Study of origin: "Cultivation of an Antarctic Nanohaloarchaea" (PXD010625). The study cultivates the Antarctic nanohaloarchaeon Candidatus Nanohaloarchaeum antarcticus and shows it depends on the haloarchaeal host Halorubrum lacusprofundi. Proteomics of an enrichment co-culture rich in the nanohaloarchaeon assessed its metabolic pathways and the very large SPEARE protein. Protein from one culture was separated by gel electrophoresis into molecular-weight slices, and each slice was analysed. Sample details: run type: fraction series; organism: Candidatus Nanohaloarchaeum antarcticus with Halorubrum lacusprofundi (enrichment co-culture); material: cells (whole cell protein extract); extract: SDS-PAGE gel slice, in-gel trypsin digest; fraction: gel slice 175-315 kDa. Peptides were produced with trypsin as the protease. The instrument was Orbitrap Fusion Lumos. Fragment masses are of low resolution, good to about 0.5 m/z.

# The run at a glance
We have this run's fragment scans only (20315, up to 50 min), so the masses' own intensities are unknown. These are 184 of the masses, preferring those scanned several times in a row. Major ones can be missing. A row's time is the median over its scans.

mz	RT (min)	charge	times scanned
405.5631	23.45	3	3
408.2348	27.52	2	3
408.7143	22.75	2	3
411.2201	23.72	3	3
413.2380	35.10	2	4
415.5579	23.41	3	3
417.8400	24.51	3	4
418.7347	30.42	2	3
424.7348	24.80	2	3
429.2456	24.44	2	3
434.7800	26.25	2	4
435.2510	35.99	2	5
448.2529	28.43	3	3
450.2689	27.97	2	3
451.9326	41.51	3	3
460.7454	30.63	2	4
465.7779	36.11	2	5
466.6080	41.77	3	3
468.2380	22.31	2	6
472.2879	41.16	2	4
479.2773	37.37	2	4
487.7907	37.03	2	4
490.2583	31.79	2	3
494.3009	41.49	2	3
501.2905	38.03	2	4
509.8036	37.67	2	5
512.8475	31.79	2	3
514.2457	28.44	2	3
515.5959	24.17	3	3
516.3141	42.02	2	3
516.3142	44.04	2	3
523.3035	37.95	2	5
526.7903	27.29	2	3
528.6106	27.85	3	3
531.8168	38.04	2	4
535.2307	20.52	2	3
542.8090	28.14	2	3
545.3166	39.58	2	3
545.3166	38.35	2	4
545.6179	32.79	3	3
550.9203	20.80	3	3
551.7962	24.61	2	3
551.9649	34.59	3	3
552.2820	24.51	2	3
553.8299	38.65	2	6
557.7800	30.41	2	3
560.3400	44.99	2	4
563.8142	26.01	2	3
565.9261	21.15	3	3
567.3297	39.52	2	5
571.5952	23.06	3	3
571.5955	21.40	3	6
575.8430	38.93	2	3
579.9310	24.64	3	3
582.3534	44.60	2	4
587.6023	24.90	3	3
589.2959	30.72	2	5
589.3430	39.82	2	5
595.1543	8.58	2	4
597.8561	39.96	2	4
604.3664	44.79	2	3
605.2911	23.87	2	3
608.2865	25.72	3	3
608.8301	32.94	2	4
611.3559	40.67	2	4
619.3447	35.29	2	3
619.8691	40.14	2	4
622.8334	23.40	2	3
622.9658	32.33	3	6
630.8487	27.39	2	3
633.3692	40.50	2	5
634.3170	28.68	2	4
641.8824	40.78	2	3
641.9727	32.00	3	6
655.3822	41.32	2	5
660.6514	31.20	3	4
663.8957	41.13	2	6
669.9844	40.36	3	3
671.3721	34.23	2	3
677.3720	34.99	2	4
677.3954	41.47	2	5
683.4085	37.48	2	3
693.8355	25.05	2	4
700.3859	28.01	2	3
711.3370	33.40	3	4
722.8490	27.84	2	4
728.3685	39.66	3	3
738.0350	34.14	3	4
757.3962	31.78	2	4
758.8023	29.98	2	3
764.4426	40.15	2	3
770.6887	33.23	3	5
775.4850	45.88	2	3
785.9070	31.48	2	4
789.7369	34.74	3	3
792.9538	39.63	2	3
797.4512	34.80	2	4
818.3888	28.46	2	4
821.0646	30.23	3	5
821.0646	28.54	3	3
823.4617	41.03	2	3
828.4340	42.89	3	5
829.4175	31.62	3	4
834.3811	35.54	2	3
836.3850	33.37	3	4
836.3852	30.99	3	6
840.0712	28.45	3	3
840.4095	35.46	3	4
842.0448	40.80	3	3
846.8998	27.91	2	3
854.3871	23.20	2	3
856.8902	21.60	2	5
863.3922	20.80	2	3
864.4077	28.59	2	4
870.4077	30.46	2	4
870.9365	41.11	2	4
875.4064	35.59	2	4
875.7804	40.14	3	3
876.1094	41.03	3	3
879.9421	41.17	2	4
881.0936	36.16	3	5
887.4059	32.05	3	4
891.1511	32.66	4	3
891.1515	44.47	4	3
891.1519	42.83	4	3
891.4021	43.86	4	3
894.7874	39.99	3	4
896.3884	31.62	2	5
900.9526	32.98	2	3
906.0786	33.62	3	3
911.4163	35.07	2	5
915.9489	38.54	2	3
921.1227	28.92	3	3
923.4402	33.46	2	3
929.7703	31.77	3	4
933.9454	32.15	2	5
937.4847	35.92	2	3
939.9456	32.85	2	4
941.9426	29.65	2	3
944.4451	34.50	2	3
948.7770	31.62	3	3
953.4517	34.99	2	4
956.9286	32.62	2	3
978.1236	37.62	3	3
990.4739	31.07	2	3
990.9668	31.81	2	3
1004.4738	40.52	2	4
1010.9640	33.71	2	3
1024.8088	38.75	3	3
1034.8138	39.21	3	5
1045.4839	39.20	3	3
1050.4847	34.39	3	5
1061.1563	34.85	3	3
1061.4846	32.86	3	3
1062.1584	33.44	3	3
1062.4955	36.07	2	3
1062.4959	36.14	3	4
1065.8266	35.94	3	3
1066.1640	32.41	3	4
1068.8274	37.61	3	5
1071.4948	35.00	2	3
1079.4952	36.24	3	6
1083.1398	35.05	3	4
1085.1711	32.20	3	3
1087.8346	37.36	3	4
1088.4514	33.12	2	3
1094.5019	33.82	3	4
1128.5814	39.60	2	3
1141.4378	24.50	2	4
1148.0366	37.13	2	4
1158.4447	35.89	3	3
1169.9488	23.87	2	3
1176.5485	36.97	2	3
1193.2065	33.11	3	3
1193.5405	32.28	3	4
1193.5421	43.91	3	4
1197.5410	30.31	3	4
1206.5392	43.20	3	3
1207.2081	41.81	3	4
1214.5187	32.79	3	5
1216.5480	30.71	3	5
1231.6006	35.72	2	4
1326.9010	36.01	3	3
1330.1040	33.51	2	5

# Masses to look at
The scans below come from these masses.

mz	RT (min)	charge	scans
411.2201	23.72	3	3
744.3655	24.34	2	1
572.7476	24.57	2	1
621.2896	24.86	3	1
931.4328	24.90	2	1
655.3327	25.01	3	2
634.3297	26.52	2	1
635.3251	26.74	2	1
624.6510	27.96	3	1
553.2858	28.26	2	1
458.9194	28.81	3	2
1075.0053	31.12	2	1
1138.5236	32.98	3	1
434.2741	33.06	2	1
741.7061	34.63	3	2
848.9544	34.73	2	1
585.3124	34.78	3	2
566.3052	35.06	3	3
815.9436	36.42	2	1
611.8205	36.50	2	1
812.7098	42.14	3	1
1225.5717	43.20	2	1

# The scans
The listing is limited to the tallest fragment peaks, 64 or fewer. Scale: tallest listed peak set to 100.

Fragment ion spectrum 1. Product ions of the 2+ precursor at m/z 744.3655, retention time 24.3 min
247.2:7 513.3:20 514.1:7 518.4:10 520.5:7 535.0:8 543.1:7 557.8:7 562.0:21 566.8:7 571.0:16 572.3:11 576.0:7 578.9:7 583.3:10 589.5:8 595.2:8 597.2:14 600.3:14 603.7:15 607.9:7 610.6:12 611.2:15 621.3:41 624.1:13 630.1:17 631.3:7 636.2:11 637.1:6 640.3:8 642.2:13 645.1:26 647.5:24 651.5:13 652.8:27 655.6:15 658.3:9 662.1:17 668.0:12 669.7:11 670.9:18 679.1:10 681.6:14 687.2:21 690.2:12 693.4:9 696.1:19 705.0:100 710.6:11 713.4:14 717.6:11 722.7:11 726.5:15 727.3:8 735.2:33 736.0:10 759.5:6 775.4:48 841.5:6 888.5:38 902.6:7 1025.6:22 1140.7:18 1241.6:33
Suggested sequence: FVTDHIQENTQR [99%]
Peak annotations: [(247.2, "b2"), (513.3, "y8++"), (518.4, "y4"), (571.0, "y9++"), (572.3, "a5"), (600.3, "b5"), (621.3, "y10++"), (647.5, "y5"), (670.9, "y11++"), (713.4, "b6"), (735.2, "prec-H2O++"), (775.4, "y6"), (841.5, "b7"), (888.5, "y7"), (1025.6, "y8"), (1140.7, "y9"), (1241.6, "y10")]

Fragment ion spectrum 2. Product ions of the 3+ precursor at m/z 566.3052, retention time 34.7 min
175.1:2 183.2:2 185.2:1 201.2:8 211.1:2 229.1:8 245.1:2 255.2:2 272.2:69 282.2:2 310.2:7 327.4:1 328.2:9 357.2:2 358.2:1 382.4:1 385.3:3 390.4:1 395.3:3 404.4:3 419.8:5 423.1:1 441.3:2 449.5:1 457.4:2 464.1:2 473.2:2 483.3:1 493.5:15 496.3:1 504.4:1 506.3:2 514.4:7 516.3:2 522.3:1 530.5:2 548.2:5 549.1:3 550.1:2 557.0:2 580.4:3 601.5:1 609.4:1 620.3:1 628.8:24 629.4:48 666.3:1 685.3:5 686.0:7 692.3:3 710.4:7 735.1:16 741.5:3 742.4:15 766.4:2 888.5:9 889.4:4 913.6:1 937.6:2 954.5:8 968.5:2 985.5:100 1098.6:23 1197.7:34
Suggested sequence: EVVLPFDRLPGSDPR [99%]
Peak annotations: [(175.1, "y1"), (201.2, "a2"), (211.1, "b2-H2O"), (229.1, "b2"), (255.2, "y2-NH3"), (272.2, "y2"), (310.2, "b3-H2O"), (328.2, "b3"), (441.3, "b4"), (580.4, "y10++"), (628.8, "y11++"), (735.1, "y13++"), (741.5, "y7")]

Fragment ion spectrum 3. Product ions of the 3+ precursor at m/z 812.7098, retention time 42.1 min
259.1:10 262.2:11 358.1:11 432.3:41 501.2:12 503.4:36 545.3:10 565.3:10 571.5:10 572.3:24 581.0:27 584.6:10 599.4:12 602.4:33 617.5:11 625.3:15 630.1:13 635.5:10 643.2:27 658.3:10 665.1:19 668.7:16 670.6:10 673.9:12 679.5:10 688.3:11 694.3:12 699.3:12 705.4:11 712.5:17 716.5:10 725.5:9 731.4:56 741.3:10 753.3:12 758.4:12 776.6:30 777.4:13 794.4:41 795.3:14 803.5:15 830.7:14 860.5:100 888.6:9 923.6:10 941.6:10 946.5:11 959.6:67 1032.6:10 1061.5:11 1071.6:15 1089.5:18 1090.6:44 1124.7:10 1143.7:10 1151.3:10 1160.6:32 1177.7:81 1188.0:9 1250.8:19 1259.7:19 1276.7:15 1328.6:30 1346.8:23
Suggested sequence: AADDQAASTEEAVSMVEEVAGISR [99%]
Peak annotations: [(262.2, "y2"), (432.3, "y4"), (501.2, "b5"), (503.4, "y5"), (572.3, "b6"), (581.0, "b12++"), (602.4, "y6"), (625.3, "b7-H2O"), (643.2, "b7"), (673.9, "b14++"), (731.4, "y7"), (794.4, "y15-H2O++"), (803.5, "y15++"), (860.5, "y8"), (888.6, "y17-H2O++"), (959.6, "y9"), (1032.6, "y20++"), (1061.5, "a11"), (1089.5, "b11"), (1090.6, "y10"), (1160.6, "b12"), (1177.7, "y11"), (1259.7, "b13 or y12-NH3"), (1276.7, "y12"), (1328.6, "b14-H2O"), (1346.8, "b14")]

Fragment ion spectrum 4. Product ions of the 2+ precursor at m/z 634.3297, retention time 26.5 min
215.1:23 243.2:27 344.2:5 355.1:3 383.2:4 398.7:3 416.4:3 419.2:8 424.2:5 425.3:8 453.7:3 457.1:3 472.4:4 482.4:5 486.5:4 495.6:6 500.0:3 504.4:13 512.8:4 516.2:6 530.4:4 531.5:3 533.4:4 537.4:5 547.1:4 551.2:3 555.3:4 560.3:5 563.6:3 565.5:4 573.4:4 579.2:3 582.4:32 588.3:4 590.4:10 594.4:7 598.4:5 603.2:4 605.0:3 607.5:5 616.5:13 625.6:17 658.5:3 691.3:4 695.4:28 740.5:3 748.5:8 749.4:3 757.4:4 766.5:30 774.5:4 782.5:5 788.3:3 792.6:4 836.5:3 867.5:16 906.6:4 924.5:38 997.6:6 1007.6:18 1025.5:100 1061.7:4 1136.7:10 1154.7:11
Suggested sequence: LETGTAIYNASK [99%]
Peak annotations: [(215.1, "a2"), (243.2, "b2"), (344.2, "b3"), (383.2, "b4-H2O"), (419.2, "y4"), (425.3, "y8-H2O++"), (504.4, "y10-H2O++"), (555.3, "b6-H2O"), (573.4, "b6"), (582.4, "y5"), (625.6, "prec-H2O++"), (695.4, "y6"), (766.5, "y7"), (867.5, "y8"), (906.6, "y9-H2O"), (924.5, "y9"), (1007.6, "y10-H2O"), (1025.5, "y10"), (1136.7, "y11-H2O"), (1154.7, "y11")]

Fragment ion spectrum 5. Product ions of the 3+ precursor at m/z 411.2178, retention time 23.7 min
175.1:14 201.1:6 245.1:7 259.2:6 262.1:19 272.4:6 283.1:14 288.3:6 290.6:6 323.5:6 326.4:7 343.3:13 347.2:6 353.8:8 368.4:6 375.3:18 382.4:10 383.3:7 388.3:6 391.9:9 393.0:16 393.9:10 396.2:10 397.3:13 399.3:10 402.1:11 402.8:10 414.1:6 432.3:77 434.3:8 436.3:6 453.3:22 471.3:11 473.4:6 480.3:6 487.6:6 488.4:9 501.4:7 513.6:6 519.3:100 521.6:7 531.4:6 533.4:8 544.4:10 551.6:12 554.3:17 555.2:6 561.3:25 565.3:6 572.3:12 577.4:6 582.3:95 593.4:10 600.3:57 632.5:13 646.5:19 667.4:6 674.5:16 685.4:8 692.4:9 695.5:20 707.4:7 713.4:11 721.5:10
Suggested sequence: EQRGELSGLSR [99%]
Peak annotations: [(175.1, "y1"), (245.1, "y2-NH3"), (262.1, "y2"), (375.3, "y3"), (391.9, "b7-H2O++"), (432.3, "y4"), (453.3, "b4-H2O"), (471.3, "b4"), (501.4, "y5-H2O"), (519.3, "y5"), (582.3, "b5-H2O"), (600.3, "b5"), (632.5, "y6"), (713.4, "b6")]

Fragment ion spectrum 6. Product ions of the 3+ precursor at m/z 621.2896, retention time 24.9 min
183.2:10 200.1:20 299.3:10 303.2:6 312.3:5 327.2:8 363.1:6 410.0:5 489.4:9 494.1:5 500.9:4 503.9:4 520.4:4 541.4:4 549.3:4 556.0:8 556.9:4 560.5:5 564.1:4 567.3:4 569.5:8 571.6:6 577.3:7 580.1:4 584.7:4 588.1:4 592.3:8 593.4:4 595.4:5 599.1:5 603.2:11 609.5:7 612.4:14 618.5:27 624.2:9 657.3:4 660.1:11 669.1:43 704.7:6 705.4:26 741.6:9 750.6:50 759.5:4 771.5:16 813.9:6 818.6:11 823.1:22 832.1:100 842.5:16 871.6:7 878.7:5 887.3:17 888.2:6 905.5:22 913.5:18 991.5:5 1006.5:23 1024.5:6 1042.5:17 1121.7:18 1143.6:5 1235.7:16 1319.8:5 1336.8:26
Suggested sequence: AQYYTNDTSLSEADRK [99%]
Peak annotations: [(183.2, "b2-NH3"), (200.1, "b2"), (303.2, "y2"), (363.1, "b3"), (410.0, "y7++"), (489.4, "y4"), (500.9, "y13+++"), (503.9, "y9++"), (618.5, "y5"), (660.1, "y12-H2O++"), (669.1, "y12++"), (705.4, "y6"), (741.6, "b6 or y13-H2O++"), (750.6, "y13++"), (771.5, "b14-H2O++"), (818.6, "y7"), (823.1, "y14-H2O++"), (832.1, "y14++"), (905.5, "y8"), (1006.5, "y9"), (1121.7, "y10"), (1235.7, "y11"), (1336.8, "y12")]

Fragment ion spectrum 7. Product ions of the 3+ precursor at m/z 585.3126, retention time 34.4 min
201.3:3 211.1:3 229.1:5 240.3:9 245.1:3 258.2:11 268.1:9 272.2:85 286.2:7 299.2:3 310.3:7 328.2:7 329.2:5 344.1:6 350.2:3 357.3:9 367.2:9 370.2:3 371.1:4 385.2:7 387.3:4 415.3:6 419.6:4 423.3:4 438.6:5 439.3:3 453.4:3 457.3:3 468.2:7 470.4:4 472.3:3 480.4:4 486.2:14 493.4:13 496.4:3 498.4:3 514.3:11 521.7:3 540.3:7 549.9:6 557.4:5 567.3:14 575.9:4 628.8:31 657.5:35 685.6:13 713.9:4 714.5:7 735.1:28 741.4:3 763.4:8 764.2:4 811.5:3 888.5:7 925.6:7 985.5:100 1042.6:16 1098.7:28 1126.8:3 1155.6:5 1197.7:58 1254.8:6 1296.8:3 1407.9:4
Suggested sequence: E(cam)VVLPFDRLPGSDPR [50%]; else EVVLPFD(cam)RLPGSDPR [10%]; else (cam)-EVVLPFDRLPGSDPR [10%]
These differ only in where the modification sits.
Peak annotations for the first candidate: [(258.2, "a2"), (268.1, "b2-H2O"), (272.2, "y2"), (286.2, "b2"), (357.3, "a3"), (367.2, "b3-H2O"), (370.2, "y3-NH3"), (371.1, "y7++"), (385.2, "b3"), (387.3, "y3"), (514.3, "y5-NH3"), (567.3, "a5"), (628.8, "y11++"), (685.6, "y12++"), (735.1, "y13++"), (741.4, "y7"), (1098.7, "a9"), (1126.8, "b9")]

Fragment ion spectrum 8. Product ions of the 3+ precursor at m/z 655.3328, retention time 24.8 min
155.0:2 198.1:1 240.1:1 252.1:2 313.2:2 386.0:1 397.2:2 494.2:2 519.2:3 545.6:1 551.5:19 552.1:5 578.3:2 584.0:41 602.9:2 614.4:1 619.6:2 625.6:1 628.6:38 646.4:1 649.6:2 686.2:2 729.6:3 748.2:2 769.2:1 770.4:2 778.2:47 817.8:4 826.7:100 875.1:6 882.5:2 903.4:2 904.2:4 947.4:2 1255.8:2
Suggested sequence: ASGPPPSDPSVSDRPVSVGR [99%]
Peak annotations: [(519.2, "y15+++"), (551.5, "y16+++"), (584.0, "y17+++"), (628.6, "y12++"), (649.6, "prec-H2O+++"), (729.6, "y14++"), (770.4, "y7"), (778.2, "y15++"), (826.7, "y16++"), (875.1, "y17++"), (903.4, "y18++"), (1255.8, "y12")]

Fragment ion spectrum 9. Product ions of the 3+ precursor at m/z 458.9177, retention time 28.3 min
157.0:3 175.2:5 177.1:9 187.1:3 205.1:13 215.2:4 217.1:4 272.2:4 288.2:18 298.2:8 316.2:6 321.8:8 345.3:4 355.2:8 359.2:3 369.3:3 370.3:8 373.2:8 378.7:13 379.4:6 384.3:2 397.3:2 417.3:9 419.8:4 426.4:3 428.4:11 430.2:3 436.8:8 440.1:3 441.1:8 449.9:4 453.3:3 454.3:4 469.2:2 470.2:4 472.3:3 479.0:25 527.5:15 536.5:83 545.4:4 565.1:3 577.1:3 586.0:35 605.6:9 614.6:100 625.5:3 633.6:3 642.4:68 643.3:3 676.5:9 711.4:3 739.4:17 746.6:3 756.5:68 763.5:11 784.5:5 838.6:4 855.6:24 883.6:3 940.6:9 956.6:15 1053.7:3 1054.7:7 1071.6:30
Suggested sequence: FGVDTVNPKEIR [99%]
Peak annotations: [(175.2, "y1"), (177.1, "a2"), (187.1, "b2-H2O"), (205.1, "b2"), (288.2, "y2"), (321.8, "y5++"), (378.7, "y6++"), (417.3, "y3"), (428.4, "y7++"), (479.0, "y8++"), (527.5, "y9-H2O++"), (536.5, "y9++"), (545.4, "y4"), (586.0, "y10++"), (605.6, "y11-H2O++"), (614.6, "y11++"), (625.5, "y5-NH3"), (642.4, "y5"), (643.3, "y5 isotope"), (739.4, "y6-NH3"), (756.5, "y6"), (855.6, "y7"), (940.6, "b9-H2O"), (956.6, "y8"), (1071.6, "y9")]

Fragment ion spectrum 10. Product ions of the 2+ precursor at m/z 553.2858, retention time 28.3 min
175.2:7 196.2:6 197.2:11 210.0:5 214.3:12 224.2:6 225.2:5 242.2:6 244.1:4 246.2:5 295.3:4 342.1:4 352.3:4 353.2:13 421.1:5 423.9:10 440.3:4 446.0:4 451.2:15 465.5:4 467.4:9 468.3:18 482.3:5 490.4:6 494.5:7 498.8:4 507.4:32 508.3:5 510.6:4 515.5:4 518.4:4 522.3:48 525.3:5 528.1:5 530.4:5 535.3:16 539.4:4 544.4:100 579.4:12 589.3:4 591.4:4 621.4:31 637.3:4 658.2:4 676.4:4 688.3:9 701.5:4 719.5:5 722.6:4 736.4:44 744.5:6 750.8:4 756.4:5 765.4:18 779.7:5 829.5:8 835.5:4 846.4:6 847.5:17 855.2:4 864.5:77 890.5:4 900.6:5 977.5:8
Suggested sequence: QIQDVAFER [99%]
Peak annotations: [(175.2, "y1"), (214.3, "a2"), (224.2, "b2-H2O"), (242.2, "b2"), (352.3, "b3-H2O"), (353.2, "b3-NH3"), (423.9, "y7-H2O++"), (451.2, "y3"), (467.4, "b4-H2O"), (468.3, "b4-NH3"), (522.3, "y4"), (544.4, "prec-H2O++"), (621.4, "y5"), (637.3, "b6-H2O"), (719.5, "y6-NH3"), (736.4, "y6"), (846.4, "y7-H2O"), (847.5, "y7-NH3"), (864.5, "y7"), (977.5, "y8")]

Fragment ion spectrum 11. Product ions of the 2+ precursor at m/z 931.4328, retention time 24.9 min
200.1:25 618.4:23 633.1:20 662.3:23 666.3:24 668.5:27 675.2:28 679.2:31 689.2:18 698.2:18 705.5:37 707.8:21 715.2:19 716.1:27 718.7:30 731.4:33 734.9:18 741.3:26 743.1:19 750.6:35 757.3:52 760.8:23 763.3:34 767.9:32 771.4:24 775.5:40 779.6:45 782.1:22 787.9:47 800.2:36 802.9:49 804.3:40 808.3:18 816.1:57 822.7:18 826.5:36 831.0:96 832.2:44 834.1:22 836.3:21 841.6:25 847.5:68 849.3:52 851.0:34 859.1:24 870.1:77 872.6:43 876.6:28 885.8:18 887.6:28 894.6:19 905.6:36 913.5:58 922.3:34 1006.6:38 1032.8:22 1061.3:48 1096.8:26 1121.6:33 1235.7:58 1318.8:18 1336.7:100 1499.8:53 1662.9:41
Same neutral mass as scan 6, in a different charge state and at about the same time. The peaks in common include that scan's y5, y6, y8, y9, y10, y11, y12 and y13++.
Suggested sequence: AQYYTNDTSLSEADRK [99%]
Peak annotations: [(200.1, "b2"), (618.4, "y5"), (705.5, "y6"), (741.3, "b6"), (750.6, "y13++"), (887.6, "y8-H2O"), (905.6, "y8"), (922.3, "prec-H2O++"), (1006.6, "y9"), (1121.6, "y10"), (1235.7, "y11"), (1318.8, "y12-H2O"), (1336.7, "y12"), (1499.8, "y13"), (1662.9, "y14")]

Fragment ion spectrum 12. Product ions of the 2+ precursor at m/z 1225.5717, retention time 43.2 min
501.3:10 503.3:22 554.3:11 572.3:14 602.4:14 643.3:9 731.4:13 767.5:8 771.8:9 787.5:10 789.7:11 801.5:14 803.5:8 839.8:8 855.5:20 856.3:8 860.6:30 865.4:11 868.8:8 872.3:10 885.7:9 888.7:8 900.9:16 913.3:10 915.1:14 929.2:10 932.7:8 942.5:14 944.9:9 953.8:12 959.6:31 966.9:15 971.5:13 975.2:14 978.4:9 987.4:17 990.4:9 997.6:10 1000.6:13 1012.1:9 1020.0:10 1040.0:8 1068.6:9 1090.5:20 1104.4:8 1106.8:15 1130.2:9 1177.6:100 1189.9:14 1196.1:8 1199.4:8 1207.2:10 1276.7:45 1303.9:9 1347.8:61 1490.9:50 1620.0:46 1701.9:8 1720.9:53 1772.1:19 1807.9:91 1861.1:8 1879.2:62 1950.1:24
Relative to scan 3, this peptide measures about 14.02 Da heavier. Shared peaks include scan 3's y5, y6, y7, y8, y9, y10, y11 and y12. Shifted by that mass, divided by the ion's charge: that scan's y20++ to 1040.0.
Suggested sequence: AADDQAASTEE(me)AVSMVEEVAGISR [85%]
Peak annotations: [(501.3, "b5"), (503.3, "y5"), (554.3, "b6-H2O"), (572.3, "b6"), (602.4, "y6"), (643.3, "b7"), (731.4, "y7"), (803.5, "a9"), (860.6, "y8"), (932.7, "a10"), (942.5, "b10-H2O or y9-NH3"), (959.6, "y9"), (1040.0, "y20++"), (1090.5, "y10"), (1177.6, "y11"), (1276.7, "y12"), (1347.8, "y13"), (1490.9, "y14"), (1620.0, "y15"), (1701.9, "b17-H2O"), (1720.9, "y16"), (1807.9, "y17"), (1861.1, "y18-H2O"), (1879.2, "y18"), (1950.1, "y19")]

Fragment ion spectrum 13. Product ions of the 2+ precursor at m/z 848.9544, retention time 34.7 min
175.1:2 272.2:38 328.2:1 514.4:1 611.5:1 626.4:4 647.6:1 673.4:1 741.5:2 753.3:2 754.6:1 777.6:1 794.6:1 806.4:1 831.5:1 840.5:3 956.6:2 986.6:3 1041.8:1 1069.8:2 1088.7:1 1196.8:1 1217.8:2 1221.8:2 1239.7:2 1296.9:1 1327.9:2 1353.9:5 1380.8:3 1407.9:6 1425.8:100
Suggested sequence: EVVLPFDRLPGSDPR [90%]
Peak annotations: [(272.2, "y2"), (956.6, "b8"), (1069.8, "b9"), (1239.7, "y11-NH3"), (1407.9, "b13-H2O"), (1425.8, "b13")]

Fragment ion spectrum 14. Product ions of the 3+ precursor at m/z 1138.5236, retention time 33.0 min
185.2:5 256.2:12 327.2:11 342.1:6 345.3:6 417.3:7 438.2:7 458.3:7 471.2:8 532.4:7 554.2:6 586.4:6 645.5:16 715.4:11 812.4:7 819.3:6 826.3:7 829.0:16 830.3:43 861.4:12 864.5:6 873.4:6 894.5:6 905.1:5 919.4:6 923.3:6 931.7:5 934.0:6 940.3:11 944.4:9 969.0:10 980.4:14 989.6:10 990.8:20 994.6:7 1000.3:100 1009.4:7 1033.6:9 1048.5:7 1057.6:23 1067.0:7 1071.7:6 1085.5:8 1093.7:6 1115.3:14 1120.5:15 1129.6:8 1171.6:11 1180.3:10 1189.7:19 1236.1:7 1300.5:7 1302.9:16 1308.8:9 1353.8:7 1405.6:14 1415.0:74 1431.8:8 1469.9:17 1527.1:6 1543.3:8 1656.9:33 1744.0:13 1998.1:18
Suggested sequence: IAAAMQPDEEEDDPGTSPQELAEKTDIDLER [99%]
Peak annotations: [(185.2, "b2"), (256.2, "b3"), (327.2, "b4"), (417.3, "y3"), (458.3, "b5"), (532.4, "y4"), (586.4, "b6"), (645.5, "y5"), (829.0, "y14++"), (861.4, "y7"), (923.3, "y16++"), (989.6, "y8"), (1000.3, "y18++"), (1057.6, "y19++"), (1115.3, "y20++"), (1189.7, "y10"), (1300.5, "b12"), (1302.9, "y11"), (1308.8, "y23++"), (1415.0, "y25++"), (1431.8, "y12"), (1469.9, "y26-H2O++"), (1656.9, "y14"), (1744.0, "y15")]

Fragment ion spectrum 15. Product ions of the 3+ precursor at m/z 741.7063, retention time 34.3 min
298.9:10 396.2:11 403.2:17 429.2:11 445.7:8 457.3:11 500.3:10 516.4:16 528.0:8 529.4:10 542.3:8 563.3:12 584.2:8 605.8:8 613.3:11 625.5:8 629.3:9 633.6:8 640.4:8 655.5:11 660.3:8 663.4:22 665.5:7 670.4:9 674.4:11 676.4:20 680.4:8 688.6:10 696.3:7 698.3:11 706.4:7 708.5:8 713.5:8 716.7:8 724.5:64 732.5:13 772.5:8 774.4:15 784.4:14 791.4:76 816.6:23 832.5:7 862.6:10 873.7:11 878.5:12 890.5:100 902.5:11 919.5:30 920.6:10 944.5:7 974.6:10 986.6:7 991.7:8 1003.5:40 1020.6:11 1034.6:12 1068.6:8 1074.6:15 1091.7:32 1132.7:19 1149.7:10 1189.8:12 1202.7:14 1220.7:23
Suggested sequence: no reliable match

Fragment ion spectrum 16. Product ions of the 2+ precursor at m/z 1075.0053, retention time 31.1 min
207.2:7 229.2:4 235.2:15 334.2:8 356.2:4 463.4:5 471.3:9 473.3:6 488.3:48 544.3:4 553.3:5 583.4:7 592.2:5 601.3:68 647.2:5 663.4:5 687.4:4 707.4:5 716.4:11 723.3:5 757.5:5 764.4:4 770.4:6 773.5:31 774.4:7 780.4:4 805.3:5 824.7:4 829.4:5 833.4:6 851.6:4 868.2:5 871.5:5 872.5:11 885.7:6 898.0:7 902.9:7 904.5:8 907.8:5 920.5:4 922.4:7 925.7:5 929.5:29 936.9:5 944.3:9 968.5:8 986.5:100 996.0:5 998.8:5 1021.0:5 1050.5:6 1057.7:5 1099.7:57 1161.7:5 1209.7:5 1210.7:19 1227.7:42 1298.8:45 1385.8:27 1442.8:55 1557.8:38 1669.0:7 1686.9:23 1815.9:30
Suggested sequence: AYVEEDGSAQLGGVGDLPSER [99%]
Peak annotations: [(207.2, "a2"), (235.2, "b2"), (334.2, "b3"), (463.4, "b4"), (471.3, "y4-NH3"), (488.3, "y4"), (583.4, "y5-H2O"), (592.2, "b5"), (601.3, "y5"), (707.4, "b6"), (716.4, "y6"), (764.4, "b7"), (773.5, "y7"), (774.4, "y7 isotope"), (833.4, "b8-H2O"), (851.6, "b8"), (872.5, "y8"), (904.5, "b9-H2O"), (922.4, "b9"), (929.5, "y9"), (968.5, "y10-H2O"), (986.5, "y10"), (1050.5, "b10"), (1099.7, "y11"), (1209.7, "y12-H2O"), (1210.7, "y12-NH3"), (1227.7, "y12"), (1298.8, "y13"), (1385.8, "y14"), (1442.8, "y15"), (1557.8, "y16"), (1686.9, "y17"), (1815.9, "y18")]

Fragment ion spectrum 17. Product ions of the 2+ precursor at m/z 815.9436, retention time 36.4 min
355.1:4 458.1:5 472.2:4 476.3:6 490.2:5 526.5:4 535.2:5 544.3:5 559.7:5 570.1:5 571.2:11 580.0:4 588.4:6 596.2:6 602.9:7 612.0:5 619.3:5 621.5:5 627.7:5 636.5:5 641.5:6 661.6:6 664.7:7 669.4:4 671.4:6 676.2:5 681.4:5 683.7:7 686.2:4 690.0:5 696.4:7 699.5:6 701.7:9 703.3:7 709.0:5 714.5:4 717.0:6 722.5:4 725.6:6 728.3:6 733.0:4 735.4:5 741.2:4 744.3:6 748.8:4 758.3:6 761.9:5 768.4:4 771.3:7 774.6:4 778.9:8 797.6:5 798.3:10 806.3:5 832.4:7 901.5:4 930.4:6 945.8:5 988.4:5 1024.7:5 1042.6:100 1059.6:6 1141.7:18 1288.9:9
Suggested sequence: IGATFVPLGQELTER [90%]
Peak annotations: [(490.2, "b5"), (571.2, "b6-H2O or y10++"), (832.4, "y7"), (1024.7, "y9-H2O"), (1042.6, "y9"), (1141.7, "y10"), (1288.9, "y11")]

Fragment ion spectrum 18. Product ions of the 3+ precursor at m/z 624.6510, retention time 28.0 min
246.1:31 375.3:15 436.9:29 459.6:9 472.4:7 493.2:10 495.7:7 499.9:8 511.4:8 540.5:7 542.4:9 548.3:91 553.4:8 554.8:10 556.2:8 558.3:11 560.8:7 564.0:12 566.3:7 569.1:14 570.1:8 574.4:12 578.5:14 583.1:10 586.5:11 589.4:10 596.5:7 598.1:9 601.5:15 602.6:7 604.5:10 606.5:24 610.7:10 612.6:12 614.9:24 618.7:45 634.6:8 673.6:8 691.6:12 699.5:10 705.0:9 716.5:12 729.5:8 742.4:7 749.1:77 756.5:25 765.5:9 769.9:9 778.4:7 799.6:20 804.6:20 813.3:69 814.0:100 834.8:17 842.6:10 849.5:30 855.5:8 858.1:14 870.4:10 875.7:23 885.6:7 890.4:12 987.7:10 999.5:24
Suggested sequence: NDLQREQDRLLDEAR via the M+1 peak [99%]
Peak annotations: [(246.1, "y2"), (375.3, "y3"), (436.9, "y7++"), (472.4, "y4-H2O"), (548.3, "y13+++"), (558.3, "y9++"), (578.5, "b9++"), (618.7, "prec-H2O+++"), (691.6, "b11++"), (699.5, "y6-NH3"), (716.5, "y6"), (749.1, "b12++"), (804.6, "b13-H2O++"), (813.3, "b13++"), (855.5, "y7-NH3"), (987.7, "y8"), (999.5, "b8")]

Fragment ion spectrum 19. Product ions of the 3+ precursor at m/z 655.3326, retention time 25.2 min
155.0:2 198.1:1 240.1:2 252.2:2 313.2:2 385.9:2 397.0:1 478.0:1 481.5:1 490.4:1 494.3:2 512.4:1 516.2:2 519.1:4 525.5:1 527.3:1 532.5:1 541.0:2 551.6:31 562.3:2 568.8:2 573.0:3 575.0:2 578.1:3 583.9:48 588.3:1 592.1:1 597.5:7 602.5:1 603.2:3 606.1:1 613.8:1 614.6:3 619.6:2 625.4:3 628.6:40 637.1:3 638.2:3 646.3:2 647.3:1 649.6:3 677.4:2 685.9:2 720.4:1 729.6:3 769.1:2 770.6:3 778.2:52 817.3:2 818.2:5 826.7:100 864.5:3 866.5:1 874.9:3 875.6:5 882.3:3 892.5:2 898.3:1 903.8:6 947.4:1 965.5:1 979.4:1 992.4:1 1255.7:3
Same precursor as scan 8 and at about the same time. Recurring here: scan 8's y14++, y15++, y15+++, y16++, y16+++, y17++, y17+++ and y18++.
Suggested sequence: ASGPPPSDPSVSDRPVSVGR [99%]
Peak annotations: [(519.1, "y15+++"), (551.6, "y16+++"), (583.9, "y17+++"), (597.5, "y6-NH3"), (614.6, "y6"), (628.6, "y12++"), (649.6, "prec-H2O+++"), (729.6, "y14++"), (770.6, "y7"), (778.2, "y15++"), (826.7, "y16++"), (874.9, "y17++"), (903.8, "y18++"), (1255.7, "y12")]

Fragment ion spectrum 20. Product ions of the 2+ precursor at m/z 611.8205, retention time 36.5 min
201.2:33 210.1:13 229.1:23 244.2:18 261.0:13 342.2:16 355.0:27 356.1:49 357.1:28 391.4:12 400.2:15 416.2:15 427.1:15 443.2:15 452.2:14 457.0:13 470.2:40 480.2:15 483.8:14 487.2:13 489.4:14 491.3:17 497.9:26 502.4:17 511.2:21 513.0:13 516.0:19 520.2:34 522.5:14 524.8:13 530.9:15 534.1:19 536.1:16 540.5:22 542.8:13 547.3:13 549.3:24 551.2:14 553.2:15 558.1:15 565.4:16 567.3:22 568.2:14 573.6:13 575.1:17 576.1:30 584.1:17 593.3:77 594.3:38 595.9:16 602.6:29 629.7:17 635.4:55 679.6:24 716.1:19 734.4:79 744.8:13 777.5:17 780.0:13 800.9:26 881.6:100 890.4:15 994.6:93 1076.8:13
Suggested sequence: EVLFVDEFPK [99%]
Peak annotations: [(201.2, "a2"), (229.1, "b2"), (244.2, "y2"), (342.2, "b3"), (391.4, "y3"), (497.9, "y8++"), (520.2, "y4"), (547.3, "y9++"), (635.4, "y5"), (734.4, "y6"), (881.6, "y7"), (994.6, "y8")]

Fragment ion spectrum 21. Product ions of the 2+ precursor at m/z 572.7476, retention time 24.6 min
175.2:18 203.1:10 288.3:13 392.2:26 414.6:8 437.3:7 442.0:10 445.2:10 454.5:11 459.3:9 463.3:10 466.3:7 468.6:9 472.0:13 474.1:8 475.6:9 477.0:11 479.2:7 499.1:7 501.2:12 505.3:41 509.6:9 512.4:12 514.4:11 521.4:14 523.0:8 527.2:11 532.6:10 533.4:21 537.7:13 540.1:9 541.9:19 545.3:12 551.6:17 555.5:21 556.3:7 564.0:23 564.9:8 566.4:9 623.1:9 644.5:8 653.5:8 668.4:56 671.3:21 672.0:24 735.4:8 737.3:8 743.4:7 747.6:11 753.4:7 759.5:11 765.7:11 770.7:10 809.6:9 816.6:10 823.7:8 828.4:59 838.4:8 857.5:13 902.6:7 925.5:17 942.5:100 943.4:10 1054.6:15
Suggested sequence: TTNC(cam)YLC(cam)GR [99%]
Peak annotations: [(175.2, "y1 or a2"), (203.1, "b2"), (392.2, "y3"), (459.3, "b4-H2O"), (472.0, "y7++"), (505.3, "y4"), (564.0, "prec-H2O++"), (668.4, "y5"), (735.4, "b6-H2O"), (753.4, "b6"), (828.4, "y6"), (942.5, "y7"), (943.4, "y7 isotope")]

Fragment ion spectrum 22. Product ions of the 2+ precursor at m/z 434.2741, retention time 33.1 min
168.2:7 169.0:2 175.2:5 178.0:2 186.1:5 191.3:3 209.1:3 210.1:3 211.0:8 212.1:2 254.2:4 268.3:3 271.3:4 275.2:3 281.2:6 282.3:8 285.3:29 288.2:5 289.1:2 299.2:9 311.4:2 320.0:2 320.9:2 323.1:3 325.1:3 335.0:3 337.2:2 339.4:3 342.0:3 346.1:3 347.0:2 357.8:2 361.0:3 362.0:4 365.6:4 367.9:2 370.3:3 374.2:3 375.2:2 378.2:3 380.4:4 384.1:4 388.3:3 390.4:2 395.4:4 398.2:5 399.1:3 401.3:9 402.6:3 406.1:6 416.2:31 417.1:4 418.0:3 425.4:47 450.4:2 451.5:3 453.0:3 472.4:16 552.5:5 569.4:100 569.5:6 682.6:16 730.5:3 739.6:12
Suggested sequence: QGLPALLR [98%]
Peak annotations: [(168.2, "b2-H2O"), (175.2, "y1"), (186.1, "b2"), (281.2, "b3-H2O"), (282.3, "b3-NH3"), (285.3, "y5++"), (288.2, "y2"), (299.2, "b3"), (378.2, "b4-H2O"), (401.3, "y3"), (425.4, "prec-H2O++"), (450.4, "b5-NH3"), (472.4, "y4"), (569.4, "y5"), (682.6, "y6"), (739.6, "y7")]

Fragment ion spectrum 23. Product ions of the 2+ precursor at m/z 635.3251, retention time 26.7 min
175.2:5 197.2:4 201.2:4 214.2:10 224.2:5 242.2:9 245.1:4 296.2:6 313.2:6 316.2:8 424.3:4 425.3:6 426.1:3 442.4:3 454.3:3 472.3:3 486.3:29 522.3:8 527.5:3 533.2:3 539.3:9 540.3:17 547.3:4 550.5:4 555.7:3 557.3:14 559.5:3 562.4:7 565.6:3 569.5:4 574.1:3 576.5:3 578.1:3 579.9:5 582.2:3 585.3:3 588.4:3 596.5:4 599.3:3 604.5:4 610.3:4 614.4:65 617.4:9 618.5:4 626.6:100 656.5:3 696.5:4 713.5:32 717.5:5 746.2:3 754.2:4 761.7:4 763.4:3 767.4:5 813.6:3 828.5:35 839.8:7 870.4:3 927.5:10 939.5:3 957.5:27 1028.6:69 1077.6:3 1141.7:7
Suggested sequence: QLAEDVGAPVDR [99%]
Peak annotations: [(175.2, "y1"), (214.2, "a2"), (224.2, "b2-H2O"), (242.2, "b2"), (296.2, "b3-NH3"), (313.2, "b3"), (424.3, "b4-H2O"), (425.3, "b4-NH3"), (442.4, "b4"), (486.3, "y4"), (539.3, "b5-H2O"), (540.3, "b5-NH3"), (557.3, "b5 or y5"), (614.4, "y6"), (626.6, "prec-H2O++"), (656.5, "b6"), (713.5, "y7"), (767.4, "b8-NH3"), (828.5, "y8"), (939.5, "y9-H2O"), (957.5, "y9"), (1028.6, "y10"), (1077.6, "b11-H2O"), (1141.7, "y11")]

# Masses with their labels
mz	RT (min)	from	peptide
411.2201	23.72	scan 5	EQRGELSGLSR
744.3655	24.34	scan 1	FVTDHIQENTQR
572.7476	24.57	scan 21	TTNC(cam)YLC(cam)GR
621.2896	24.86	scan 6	AQYYTNDTSLSEADRK
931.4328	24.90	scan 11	AQYYTNDTSLSEADRK
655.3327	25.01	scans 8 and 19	ASGPPPSDPSVSDRPVSVGR
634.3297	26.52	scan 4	LETGTAIYNASK
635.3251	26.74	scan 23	QLAEDVGAPVDR
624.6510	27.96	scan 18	NDLQREQDRLLDEAR via the M+1 peak
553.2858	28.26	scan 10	QIQDVAFER
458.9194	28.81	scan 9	FGVDTVNPKEIR
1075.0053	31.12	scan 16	AYVEEDGSAQLGGVGDLPSER
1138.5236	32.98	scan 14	IAAAMQPDEEEDDPGTSPQELAEKTDIDLER
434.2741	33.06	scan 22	QGLPALLR
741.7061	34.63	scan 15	unknown
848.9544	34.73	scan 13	EVVLPFDRLPGSDPR
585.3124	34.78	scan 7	E(cam)VVLPFDRLPGSDPR (only a guess)
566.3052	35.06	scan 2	EVVLPFDRLPGSDPR
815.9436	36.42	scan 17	IGATFVPLGQELTER
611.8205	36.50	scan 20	EVLFVDEFPK
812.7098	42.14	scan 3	AADDQAASTEEAVSMVEEVAGISR
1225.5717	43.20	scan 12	AADDQAASTEE(me)AVSMVEEVAGISR